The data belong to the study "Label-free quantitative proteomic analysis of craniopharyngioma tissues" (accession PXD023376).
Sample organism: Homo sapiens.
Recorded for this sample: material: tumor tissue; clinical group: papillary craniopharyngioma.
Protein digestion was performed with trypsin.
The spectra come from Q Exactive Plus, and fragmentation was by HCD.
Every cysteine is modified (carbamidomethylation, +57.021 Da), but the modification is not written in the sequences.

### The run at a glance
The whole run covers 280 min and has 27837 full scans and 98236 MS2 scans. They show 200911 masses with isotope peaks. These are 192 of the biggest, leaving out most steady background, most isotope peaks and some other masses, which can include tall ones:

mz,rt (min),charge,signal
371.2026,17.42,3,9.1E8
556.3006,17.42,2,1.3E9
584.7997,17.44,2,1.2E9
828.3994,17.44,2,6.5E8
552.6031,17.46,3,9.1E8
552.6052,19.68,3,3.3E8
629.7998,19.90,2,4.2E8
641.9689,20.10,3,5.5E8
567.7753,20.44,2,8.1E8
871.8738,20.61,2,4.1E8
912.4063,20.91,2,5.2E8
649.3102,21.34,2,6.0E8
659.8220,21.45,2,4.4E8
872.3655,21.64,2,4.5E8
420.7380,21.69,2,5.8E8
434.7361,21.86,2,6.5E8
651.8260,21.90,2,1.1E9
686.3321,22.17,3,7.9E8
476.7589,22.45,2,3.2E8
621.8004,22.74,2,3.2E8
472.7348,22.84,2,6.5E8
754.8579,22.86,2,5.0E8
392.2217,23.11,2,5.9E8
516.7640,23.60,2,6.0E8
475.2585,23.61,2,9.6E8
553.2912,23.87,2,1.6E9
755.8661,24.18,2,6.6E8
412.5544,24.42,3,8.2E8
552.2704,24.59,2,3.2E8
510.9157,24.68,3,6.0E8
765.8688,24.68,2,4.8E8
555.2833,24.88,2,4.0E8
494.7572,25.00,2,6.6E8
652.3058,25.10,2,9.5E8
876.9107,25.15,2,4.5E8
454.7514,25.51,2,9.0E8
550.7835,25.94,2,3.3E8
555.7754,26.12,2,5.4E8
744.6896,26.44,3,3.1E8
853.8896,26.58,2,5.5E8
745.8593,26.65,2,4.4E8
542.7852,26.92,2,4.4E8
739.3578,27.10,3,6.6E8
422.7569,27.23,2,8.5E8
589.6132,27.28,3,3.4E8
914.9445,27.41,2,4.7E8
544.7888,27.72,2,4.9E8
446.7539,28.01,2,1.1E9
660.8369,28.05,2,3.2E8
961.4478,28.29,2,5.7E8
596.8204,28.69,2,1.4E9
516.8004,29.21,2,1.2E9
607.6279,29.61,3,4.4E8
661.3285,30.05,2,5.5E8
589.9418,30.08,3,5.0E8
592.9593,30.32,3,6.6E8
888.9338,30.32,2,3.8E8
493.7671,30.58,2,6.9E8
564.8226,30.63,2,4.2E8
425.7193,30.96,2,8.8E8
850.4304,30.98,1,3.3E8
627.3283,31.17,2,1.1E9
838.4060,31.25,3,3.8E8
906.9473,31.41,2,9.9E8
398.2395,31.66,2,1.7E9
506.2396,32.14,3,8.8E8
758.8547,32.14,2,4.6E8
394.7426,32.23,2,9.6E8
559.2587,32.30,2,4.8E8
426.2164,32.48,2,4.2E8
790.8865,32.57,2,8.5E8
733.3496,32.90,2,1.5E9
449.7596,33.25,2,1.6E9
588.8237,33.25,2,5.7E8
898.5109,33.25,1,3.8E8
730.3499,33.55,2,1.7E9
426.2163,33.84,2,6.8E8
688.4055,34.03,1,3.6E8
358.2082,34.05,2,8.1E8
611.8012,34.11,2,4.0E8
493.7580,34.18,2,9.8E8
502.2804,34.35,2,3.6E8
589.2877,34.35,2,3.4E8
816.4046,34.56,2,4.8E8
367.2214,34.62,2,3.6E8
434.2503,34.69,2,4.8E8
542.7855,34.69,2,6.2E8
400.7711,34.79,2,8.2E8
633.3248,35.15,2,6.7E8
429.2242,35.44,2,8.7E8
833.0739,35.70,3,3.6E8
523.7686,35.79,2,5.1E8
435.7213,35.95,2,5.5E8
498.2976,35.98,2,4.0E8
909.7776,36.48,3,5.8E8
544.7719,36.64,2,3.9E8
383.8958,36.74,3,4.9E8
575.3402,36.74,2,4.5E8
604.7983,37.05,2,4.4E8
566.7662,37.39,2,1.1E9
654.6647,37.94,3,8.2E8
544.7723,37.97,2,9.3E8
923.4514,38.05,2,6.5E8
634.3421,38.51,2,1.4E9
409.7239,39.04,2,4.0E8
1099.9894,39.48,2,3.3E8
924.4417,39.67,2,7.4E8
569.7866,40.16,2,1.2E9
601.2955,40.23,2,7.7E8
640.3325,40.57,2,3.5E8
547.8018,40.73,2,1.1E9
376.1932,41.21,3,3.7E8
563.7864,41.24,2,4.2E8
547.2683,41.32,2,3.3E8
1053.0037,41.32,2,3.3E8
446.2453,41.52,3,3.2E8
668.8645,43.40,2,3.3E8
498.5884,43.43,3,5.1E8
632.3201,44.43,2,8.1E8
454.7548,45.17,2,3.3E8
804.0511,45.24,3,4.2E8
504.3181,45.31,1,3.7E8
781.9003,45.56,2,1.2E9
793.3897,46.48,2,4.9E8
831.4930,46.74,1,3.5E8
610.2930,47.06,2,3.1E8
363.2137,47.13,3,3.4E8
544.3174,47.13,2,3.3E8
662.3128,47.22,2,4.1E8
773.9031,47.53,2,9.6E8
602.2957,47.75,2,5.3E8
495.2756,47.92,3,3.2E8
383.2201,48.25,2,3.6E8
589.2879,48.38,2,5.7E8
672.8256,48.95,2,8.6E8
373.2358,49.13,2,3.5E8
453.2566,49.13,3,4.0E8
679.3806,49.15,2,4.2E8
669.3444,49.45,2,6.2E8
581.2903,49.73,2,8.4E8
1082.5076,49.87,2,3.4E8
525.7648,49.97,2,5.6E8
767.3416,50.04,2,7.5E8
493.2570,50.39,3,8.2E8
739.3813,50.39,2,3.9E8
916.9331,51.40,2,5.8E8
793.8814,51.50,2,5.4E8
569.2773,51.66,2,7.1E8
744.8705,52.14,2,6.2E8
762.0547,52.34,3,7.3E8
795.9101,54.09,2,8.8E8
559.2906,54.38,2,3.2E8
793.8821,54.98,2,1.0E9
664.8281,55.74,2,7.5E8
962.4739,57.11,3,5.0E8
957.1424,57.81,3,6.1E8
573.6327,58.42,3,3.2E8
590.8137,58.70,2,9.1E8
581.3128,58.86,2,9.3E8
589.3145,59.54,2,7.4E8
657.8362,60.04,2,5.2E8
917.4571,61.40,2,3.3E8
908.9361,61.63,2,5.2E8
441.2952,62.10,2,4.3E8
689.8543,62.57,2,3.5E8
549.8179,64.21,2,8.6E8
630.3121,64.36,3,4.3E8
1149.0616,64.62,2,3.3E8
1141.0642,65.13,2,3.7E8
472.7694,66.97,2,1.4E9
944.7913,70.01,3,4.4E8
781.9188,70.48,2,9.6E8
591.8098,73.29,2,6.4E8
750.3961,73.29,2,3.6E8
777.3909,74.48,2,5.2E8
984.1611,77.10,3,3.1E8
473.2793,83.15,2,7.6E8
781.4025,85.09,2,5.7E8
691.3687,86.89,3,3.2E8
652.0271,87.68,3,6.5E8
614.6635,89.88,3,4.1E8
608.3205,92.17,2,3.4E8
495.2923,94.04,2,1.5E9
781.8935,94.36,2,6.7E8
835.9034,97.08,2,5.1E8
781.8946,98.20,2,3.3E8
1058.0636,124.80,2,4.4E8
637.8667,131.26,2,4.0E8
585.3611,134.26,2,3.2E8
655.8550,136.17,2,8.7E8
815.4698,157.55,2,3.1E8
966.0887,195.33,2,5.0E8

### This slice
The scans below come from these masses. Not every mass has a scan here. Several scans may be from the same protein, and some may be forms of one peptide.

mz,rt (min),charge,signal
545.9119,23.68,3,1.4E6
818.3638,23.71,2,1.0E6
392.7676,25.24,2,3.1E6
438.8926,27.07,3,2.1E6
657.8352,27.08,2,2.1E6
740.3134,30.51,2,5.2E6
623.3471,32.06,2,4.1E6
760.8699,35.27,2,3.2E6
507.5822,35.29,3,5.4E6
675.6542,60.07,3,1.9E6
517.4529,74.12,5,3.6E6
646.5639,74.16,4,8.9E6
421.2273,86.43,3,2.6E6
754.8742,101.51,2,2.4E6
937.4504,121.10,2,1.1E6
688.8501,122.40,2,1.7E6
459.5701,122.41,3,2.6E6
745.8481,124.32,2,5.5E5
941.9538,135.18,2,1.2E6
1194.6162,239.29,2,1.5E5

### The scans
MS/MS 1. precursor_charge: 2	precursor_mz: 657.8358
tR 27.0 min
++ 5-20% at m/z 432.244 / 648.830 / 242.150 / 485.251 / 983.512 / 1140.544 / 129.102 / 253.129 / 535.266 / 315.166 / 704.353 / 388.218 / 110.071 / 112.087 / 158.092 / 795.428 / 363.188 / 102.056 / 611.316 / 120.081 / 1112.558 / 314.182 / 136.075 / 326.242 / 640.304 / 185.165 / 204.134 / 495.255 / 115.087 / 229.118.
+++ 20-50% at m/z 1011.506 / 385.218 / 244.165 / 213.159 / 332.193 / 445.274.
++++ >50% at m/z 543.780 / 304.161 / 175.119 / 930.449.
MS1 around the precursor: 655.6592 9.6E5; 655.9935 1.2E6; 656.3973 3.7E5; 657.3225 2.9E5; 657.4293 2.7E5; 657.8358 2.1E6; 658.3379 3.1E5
Interpretation: IDRPEAISEER
P(correct): 99%
Could also be: none
From: Small COPII coat GTPase SAR1B (SAR1B, Q9Y6B6)
Explained peaks:
ion	m/z
imm E	102.056
imm R-NH3	112.087
y1-NH3	158.092
y1	175.119
b2	229.118
y2	304.161
b3	385.218
y9-NH3 2+	535.266
y9 2+	543.780
b5	611.316
prec-H2O 2+	648.830
y6	704.353
b7	795.428
y8	930.449
a9	983.512
b9	1011.506
a10	1112.558
b10	1140.544

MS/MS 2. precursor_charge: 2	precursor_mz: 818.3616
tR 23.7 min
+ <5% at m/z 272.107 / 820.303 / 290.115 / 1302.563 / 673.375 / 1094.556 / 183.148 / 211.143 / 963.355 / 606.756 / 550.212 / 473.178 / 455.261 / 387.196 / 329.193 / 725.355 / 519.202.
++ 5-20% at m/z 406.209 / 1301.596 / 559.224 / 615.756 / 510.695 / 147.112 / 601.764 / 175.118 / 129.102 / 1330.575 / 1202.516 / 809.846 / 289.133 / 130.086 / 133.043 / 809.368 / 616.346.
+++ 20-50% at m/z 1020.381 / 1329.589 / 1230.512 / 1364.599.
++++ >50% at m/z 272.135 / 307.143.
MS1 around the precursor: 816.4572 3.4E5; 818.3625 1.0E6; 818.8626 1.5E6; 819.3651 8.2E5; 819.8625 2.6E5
Interpretation: RDSCQGDSGGPLVCK
P(correct): 99%
Could also be: none
From: Tryptase beta-2 (TPSB2, P20231) (or a close relative)
Explained peaks:
ion	m/z
y1-H2O	129.102
y1-NH3	130.086
imm C(cam)	133.043
y1	147.112
PL-CO internal	183.148
PL internal	211.143
b2	272.135
y2-H2O	289.133
y2-NH3	290.115
y2	307.143
y3	406.209
b9-H2O 2+	473.178
b10 2+	510.695
b4	519.202
b11-H2O 2+	550.212
b11 2+	559.224
b12-H2O 2+	606.756
b12 2+	615.756
y5	616.346
y6	673.375
prec-H2O 2+	809.368
prec-NH3 2+	809.846
b9	963.355
b10	1020.381
a12	1202.516
b12	1230.512
b13	1329.589
y13	1364.599

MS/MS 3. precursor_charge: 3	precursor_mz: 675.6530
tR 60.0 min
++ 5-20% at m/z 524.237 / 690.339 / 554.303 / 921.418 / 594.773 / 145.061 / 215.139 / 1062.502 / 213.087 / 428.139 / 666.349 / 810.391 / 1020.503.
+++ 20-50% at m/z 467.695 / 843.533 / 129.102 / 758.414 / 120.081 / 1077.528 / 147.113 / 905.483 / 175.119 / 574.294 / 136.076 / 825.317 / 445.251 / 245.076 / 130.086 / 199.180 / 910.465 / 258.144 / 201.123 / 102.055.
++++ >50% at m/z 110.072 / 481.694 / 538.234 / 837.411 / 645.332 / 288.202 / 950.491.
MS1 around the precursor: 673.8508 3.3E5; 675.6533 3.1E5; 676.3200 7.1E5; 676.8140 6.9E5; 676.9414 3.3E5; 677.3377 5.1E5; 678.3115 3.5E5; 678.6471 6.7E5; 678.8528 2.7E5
Interpretation: PDDHTVCHLLFANQTEK
P(correct): 90%
Could also be: none
From: NADH-cytochrome b5 reductase 3 (CYB5R3, P00387)
Explained peaks:
ion	m/z
imm E	102.055
imm H	110.072
imm F	120.081
y1-H2O	129.102
y1-NH3	130.086
y1	147.113
TV internal	201.123
b2	213.087
y2-H2O	258.144
b8 2+	481.694
b9 2+	538.234
b10 2+	594.773
y6	690.339
b7	825.317
y7	837.411
y8	950.491

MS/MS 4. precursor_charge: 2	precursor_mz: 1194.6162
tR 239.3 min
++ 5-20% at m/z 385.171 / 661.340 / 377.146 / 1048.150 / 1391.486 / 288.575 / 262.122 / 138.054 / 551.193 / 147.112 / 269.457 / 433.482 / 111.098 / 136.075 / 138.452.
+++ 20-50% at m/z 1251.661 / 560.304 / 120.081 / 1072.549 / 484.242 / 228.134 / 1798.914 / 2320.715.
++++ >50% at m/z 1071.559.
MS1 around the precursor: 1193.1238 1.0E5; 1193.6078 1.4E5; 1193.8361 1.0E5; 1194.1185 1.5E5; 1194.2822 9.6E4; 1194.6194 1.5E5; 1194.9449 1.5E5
Interpretation: no reliable match

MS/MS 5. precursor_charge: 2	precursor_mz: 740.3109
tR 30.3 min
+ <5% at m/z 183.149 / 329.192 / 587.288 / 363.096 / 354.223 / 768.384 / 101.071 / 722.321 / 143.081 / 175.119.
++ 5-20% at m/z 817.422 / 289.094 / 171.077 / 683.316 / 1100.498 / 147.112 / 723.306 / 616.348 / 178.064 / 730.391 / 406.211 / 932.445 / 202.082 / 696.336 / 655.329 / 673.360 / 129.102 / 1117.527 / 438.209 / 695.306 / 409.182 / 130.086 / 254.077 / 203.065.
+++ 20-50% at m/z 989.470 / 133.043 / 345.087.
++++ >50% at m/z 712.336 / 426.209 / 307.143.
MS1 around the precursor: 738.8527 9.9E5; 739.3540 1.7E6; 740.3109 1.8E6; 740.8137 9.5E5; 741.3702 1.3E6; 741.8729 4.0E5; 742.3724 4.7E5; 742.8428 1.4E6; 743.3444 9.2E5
Compared with scan 2, the neutral mass is about 156.10 Da lighter. Shared peaks include scan 2's y1, y2, y3 and y5. Moved by the same mass: scan 2's b4 to 363.096 (b3 here).
Interpretation: DSCQGDSGGPLVCK
P(correct): 99%
Could also be: none
From: Tryptase beta-2 (TPSB2, P20231) (or a close relative)
Explained peaks:
ion	m/z
imm Q	101.071
y1-H2O	129.102
y1-NH3	130.086
imm C(cam)	133.043
y1	147.112
SGG internal	202.082
b2	203.065
y2	307.143
b3-H2O	345.087
b3	363.096
y3	406.211
y5	616.348
y7	730.391
y8	817.422
y9	932.445
y10	989.470
y11-NH3	1100.498
y11	1117.527

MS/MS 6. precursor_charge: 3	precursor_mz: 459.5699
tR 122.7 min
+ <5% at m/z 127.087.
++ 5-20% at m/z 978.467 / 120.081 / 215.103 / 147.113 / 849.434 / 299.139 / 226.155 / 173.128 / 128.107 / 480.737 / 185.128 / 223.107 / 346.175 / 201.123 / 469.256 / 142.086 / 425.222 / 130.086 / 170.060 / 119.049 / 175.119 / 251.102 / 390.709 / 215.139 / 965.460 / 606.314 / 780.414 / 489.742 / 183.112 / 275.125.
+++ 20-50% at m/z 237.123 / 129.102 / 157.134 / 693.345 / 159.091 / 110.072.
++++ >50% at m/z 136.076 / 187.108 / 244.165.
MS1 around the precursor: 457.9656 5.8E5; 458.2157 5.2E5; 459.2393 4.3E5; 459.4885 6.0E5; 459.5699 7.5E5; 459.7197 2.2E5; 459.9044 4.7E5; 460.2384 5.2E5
Interpretation: DVALEGVSHFFR
P(correct): 99%
Could also be: none
From: Ferritin light chain (FTL, P02792)
Explained peaks:
ion	m/z
imm H	110.072
imm F	120.081
y1	175.119
a2	187.108
b2	215.103
y7 2+	425.222
y3	469.256
y8-H2O 2+	480.737
y8 2+	489.742
y4	606.314
y5	693.345
y7	849.434

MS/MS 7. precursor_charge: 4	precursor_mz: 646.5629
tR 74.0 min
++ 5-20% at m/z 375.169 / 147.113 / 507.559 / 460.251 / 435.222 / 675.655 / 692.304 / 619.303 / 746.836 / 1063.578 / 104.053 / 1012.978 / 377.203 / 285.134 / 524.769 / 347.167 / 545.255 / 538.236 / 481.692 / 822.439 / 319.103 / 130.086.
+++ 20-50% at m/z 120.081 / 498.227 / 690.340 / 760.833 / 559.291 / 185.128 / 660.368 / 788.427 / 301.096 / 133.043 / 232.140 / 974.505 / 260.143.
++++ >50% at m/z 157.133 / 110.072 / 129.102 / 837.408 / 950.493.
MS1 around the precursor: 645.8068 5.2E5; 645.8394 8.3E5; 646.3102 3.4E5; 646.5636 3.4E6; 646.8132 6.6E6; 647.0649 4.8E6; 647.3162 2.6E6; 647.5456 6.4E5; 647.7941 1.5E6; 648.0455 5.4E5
Against scan 3, this peptide measures about 558.29 Da heavier. The peaks in common include that scan's y1, y6, y7 and y8. Shifted by that mass, divided by the ion's charge: that scan's b8 2+ to 760.833 (b13 2+ here).
Interpretation: AIMKDPDDHTVCHLLFANQTEK
P(correct): 90%
Could also be: none
From: NADH-cytochrome b5 reductase 3 (CYB5R3, P00387)
Explained peaks:
ion	m/z
imm M	104.053
imm H	110.072
imm F	120.081
y1-H2O	129.102
y1-NH3	130.086
imm C(cam)	133.043
y1	147.113
a2	157.133
b2	185.128
MK internal	260.143
MKD internal	375.169
y3	377.203
b13 3+	507.559
b14 3+	545.255
b5	559.291
y5	619.303
y17 3+	675.655
y6	690.340
b12 2+	692.304
b13 2+	760.833
y7	837.408
y8	950.493
y17 2+	1012.978
y9	1063.578

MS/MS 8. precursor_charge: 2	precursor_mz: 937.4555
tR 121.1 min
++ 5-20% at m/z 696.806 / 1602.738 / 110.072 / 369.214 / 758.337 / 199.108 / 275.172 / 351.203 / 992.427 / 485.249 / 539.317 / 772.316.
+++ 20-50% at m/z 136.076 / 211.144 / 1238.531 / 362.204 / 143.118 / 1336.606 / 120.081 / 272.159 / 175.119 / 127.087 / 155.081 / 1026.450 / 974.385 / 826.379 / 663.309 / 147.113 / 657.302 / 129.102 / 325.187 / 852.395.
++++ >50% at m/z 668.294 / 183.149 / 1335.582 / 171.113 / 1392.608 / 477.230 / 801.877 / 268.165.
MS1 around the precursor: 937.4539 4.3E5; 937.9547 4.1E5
Interpretation: AVTPLGPPDAEYWN[+0.9840]SQK
P(correct): 99%
Could also be: none
From: HLA class II histocompatibility antigen, DQ beta 1 chain (HLA-DQB1, P01920)
Explained peaks:
ion	m/z
GP-CO internal	127.087
y1-H2O	129.102
imm Y	136.076
a2	143.118
y1	147.113
GP internal	155.081
b2	171.113
PL-CO internal	183.149
TP internal	199.108
PL internal	211.144
PLG internal	268.165
b3	272.159
y2	275.172
b4-H2O	351.203
y3	362.204
b4	369.214
y4	477.230
b6	539.317
y5	663.309
y11 2+	668.294
y12 2+	696.806
y14 2+	801.877
y6	826.379
y15 2+	852.395
y8	1026.450
y10	1238.531
y11	1335.582
y12	1392.608
y14	1602.738

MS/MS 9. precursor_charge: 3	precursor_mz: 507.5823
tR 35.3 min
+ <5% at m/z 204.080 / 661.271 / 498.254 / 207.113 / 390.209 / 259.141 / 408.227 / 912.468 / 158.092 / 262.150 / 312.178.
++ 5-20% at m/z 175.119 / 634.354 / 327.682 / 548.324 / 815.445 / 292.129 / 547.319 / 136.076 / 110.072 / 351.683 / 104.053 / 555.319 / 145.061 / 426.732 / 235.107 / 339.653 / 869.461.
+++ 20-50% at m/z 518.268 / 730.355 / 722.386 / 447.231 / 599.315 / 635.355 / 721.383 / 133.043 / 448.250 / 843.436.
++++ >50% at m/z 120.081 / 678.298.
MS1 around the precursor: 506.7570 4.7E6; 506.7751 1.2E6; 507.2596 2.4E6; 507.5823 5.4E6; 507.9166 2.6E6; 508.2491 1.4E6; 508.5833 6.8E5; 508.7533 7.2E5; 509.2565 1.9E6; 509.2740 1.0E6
Interpretation: IVRDDMLCAGNTR
P(correct): 99%
Could also be: none
From: Tryptase beta-2 (TPSB2, P20231) (or a close relative)
Explained peaks:
ion	m/z
imm M	104.053
imm C(cam)	133.043
y1-NH3	158.092
y1	175.119
y2-NH3	259.141
y6 2+	339.653
y3	390.209
y4	447.231
y5	518.268
b5	599.315
y6-NH3	661.271
y6	678.298
b6	730.355
a7	815.445
b7	843.436

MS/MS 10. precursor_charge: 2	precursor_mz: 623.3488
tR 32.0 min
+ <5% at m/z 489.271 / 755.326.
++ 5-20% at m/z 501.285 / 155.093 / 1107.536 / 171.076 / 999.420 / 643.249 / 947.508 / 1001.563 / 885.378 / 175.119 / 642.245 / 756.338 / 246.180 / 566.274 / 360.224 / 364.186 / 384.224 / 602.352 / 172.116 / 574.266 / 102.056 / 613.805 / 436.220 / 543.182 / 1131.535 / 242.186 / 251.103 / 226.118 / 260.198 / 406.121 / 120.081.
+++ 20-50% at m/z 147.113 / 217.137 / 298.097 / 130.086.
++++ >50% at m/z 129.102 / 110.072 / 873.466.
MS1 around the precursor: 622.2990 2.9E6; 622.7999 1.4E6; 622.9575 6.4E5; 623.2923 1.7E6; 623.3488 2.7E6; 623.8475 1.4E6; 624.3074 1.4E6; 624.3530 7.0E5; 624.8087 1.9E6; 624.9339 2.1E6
Interpretation: MIKPQTLASEK
P(correct): 90%
Could also be: none
From: Peroxiredoxin-like 2A (PRXL2A, Q9BRX8)
Explained peaks:
ion	m/z
imm E	102.056
y1-H2O	129.102
y1-NH3	130.086
y1	147.113
a2	217.137
y9 2+	501.285
y8	873.466
y9	1001.563
Looks chimeric with: HCNMVLENVK [z=2] - y2 246.180, b2 298.097, y3 360.224, b4 543.182, y5 602.352, b5 642.245

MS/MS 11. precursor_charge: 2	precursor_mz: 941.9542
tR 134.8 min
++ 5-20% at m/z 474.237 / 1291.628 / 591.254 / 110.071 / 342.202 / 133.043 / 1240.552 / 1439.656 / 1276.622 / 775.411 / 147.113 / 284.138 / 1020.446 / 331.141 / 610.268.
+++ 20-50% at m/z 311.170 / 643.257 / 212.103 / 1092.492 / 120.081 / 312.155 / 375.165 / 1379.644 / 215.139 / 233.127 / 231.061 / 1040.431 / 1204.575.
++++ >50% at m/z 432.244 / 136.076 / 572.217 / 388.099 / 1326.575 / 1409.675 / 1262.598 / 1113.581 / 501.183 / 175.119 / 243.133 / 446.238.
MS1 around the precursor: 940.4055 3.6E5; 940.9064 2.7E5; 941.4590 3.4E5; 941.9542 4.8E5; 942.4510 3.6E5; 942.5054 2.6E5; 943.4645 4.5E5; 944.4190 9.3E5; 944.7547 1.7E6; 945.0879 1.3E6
Interpretation: YPNVFGIGDCTNLPTSK
P(correct): 90%
Could also be: none
From: Sulfide:quinone oxidoreductase, mitochondrial (SQOR, Q9Y6N5)
Explained peaks:
ion	m/z
imm F	120.081
imm C(cam)	133.043
imm Y	136.076
y1	147.113
a2	233.127
PNV internal	311.170
b3	375.165
y4	432.244
a4	446.238
b4	474.237
y10	1092.492
y12	1262.598
y13	1409.675

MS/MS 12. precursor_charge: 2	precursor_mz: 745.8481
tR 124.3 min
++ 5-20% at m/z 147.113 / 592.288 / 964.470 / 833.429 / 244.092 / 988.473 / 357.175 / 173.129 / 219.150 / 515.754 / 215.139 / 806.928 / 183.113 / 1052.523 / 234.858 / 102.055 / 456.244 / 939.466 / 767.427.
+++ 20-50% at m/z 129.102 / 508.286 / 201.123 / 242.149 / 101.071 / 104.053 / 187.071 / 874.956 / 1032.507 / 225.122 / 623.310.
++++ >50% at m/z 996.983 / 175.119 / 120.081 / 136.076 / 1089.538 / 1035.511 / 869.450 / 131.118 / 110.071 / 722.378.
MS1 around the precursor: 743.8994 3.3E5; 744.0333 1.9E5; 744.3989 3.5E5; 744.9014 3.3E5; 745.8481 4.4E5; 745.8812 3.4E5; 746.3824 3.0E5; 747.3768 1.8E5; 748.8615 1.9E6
Interpretation: GGEGTGYFVDFSVR
P(correct): 99%
Could also be: none
From: Histidine-rich glycoprotein (HRG, P04196)
Explained peaks:
ion	m/z
imm E	102.055
imm F	120.081
imm Y	136.076
y1	175.119
GE internal	187.071
b3	244.092
y4	508.286
y5	623.310
y6	722.378
y7	869.450
y8	1032.507
y9	1089.538

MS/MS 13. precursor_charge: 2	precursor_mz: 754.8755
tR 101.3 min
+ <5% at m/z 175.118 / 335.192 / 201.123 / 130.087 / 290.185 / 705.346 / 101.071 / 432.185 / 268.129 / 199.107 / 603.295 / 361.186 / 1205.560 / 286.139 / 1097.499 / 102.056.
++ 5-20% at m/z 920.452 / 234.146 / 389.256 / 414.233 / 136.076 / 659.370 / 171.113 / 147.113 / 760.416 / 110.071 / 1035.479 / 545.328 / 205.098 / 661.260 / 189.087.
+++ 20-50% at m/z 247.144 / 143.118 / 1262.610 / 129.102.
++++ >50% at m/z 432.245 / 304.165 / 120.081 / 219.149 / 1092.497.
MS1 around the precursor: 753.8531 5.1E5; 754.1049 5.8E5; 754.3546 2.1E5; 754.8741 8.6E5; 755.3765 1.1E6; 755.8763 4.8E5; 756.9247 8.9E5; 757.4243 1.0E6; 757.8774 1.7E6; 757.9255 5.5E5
Against scan 11, this peptide measures about 374.16 Da lighter. Shared peaks include that scan's y1, y4, y10 and y12.
Interpretation: VFGIGDCTNLPTSK
P(correct): 99%
Could also be: none
From: Sulfide:quinone oxidoreductase, mitochondrial (SQOR, Q9Y6N5)
Explained peaks:
ion	m/z
imm F	120.081
y1-H2O	129.102
y1-NH3	130.087
GI-CO internal	143.118
y1	147.113
GI internal	171.113
TS internal	189.087
PT internal	199.107
FG internal	205.098
a2	219.149
y2	234.146
b2	247.144
IGD internal	286.139
b3	304.165
y3	335.192
y4-H2O	414.233
y4	432.245
y5	545.328
y11 2+	603.295
y6	659.370
y13 2+	705.346
y7	760.416
y8	920.452
y9	1035.479
y10	1092.497
y12	1262.610

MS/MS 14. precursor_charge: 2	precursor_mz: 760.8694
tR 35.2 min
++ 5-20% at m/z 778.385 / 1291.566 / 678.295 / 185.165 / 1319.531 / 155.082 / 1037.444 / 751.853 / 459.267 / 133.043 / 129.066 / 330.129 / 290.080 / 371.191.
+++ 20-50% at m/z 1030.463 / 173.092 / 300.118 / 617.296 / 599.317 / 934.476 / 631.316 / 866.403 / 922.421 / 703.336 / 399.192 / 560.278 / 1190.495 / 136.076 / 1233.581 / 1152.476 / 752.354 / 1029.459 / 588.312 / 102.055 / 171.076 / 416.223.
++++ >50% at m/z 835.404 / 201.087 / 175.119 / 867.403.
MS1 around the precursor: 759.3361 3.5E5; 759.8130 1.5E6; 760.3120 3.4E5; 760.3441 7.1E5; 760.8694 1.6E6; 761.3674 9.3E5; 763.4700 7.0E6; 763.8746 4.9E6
Same neutral mass as scan 9, at another charge and at about the same time. Shared peaks include scan 9's b5, y1 and y6.
Interpretation: IVRDDMLCAGNTR
P(correct): 90%
Could also be: none
From: Tryptase beta-2 (TPSB2, P20231) (or a close relative)
Explained peaks:
ion	m/z
imm C(cam)	133.043
y1	175.119
a2	185.165
b5	599.317
y6	678.295
prec-H2O 2+	751.853
prec-NH3 2+	752.354
y8	922.421
y9	1037.444
y10	1152.476
y11-NH3	1291.566
Looks chimeric with: AEECYYDENVAR [z=2] - b2 201.087, b3 330.129, y4 459.267, y5 588.312, y6 703.336, y7 866.403, y8 1029.459

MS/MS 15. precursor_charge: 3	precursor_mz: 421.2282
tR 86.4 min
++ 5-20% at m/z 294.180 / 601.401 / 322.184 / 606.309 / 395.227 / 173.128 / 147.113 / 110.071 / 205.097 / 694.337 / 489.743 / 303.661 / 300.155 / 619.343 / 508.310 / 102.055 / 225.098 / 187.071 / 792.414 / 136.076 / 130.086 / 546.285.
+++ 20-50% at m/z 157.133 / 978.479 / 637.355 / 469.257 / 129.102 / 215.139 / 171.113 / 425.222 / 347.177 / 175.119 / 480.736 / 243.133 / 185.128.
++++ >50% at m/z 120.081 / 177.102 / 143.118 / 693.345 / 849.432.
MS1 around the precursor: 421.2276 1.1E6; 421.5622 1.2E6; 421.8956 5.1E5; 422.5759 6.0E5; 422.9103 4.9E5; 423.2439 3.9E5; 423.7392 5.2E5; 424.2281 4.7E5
Relative to scan 6, this peptide measures about 115.03 Da lighter. Shared peaks include that scan's y1, y3, y4, y5, y7, y7 2+ and y8 2+.
Interpretation: VALEGVSHFFR
P(correct): 99%
Could also be: none
From: Ferritin light chain (FTL, P02792)
Explained peaks:
ion	m/z
imm E	102.055
imm H	110.071
imm F	120.081
a2	143.118
AL-CO internal	157.133
b2	171.113
y1	175.119
AL internal	185.128
EG internal	187.071
LE-CO internal	215.139
SH internal	225.098
LE internal	243.133
LEG internal	300.155
y4 2+	303.661
y2	322.184
y5 2+	347.177
b4-H2O	395.227
y7 2+	425.222
y3	469.257
y8-H2O 2+	480.736
y8 2+	489.743
y9 2+	546.285
y4	606.309
y5	693.345
y6	792.414
y7	849.432
y8	978.479

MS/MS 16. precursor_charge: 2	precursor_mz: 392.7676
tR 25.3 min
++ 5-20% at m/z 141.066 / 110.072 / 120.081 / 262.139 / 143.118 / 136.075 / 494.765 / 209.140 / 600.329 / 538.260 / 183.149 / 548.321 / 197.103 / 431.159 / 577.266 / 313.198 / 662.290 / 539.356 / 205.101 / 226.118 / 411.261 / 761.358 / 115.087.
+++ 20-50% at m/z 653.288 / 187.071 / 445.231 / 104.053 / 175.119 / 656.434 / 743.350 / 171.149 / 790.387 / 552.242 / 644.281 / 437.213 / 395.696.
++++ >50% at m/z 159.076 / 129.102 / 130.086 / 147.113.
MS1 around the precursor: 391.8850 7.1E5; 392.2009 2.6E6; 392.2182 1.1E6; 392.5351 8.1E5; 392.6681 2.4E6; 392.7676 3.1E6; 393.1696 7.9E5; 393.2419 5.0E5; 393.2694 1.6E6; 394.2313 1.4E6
Interpretation: KPISIVK
P(correct): 80%
Could also be: KPLSLVK (15%); SPLKIVK (5%)
From: Glucose-6-phosphate exchanger SLC37A2 (SLC37A2, Q8TED4) (or a close relative)
Explained peaks (first sequence):
ion	m/z
y1-H2O	129.102
y1-NH3	130.086
y1	147.113
b5	539.356
y6	656.434

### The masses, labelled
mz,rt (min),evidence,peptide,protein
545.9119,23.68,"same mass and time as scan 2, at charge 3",RDSCQGDSGGPLVCK,TPSB2 (or a close relative)
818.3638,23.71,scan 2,RDSCQGDSGGPLVCK,TPSB2 (or a close relative)
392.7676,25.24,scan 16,KPISIVK (I or L uncertain),SLC37A2 (or a close relative)
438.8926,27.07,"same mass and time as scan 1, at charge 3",IDRPEAISEER,SAR1B
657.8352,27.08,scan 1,IDRPEAISEER,SAR1B
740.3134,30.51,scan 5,DSCQGDSGGPLVCK,TPSB2 (or a close relative)
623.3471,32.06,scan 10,MIKPQTLASEK,PRXL2A
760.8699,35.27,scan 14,IVRDDMLCAGNTR,TPSB2 (or a close relative)
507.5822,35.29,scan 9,IVRDDMLCAGNTR,TPSB2 (or a close relative)
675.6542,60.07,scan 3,PDDHTVCHLLFANQTEK,CYB5R3
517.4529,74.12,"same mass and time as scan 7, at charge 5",AIMKDPDDHTVCHLLFANQTEK,CYB5R3
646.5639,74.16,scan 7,AIMKDPDDHTVCHLLFANQTEK,CYB5R3
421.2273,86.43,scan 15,VALEGVSHFFR,FTL
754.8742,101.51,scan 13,VFGIGDCTNLPTSK,SQOR
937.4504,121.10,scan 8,AVTPLGPPDAEYWN[+0.9840]SQK,HLA-DQB1
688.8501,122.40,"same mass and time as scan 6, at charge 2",DVALEGVSHFFR,FTL
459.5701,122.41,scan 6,DVALEGVSHFFR,FTL
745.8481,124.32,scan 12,GGEGTGYFVDFSVR,HRG
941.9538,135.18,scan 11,YPNVFGIGDCTNLPTSK,SQOR
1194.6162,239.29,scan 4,unlabelled,-

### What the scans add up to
- Scans 2, 5, 9 and 14: 3 peptides of Tryptase beta-2 (TPSB2, P20231). These scans cover residues 204-231 of its 275 residues. Each could also come from a close relative.
- Scans 3 and 7: 2 peptides of NADH-cytochrome b5 reductase 3 (CYB5R3, P00387). These scans cover residues 193-214 of its 301 residues.
- Scans 6 and 15: 2 peptides of Ferritin light chain (FTL, P02792). These scans cover residues 42-53 of its 175 residues.
- Scans 11 and 13: 2 peptides of Sulfide:quinone oxidoreductase, mitochondrial (SQOR, Q9Y6N5). These scans cover residues 328-344 of its 450 residues.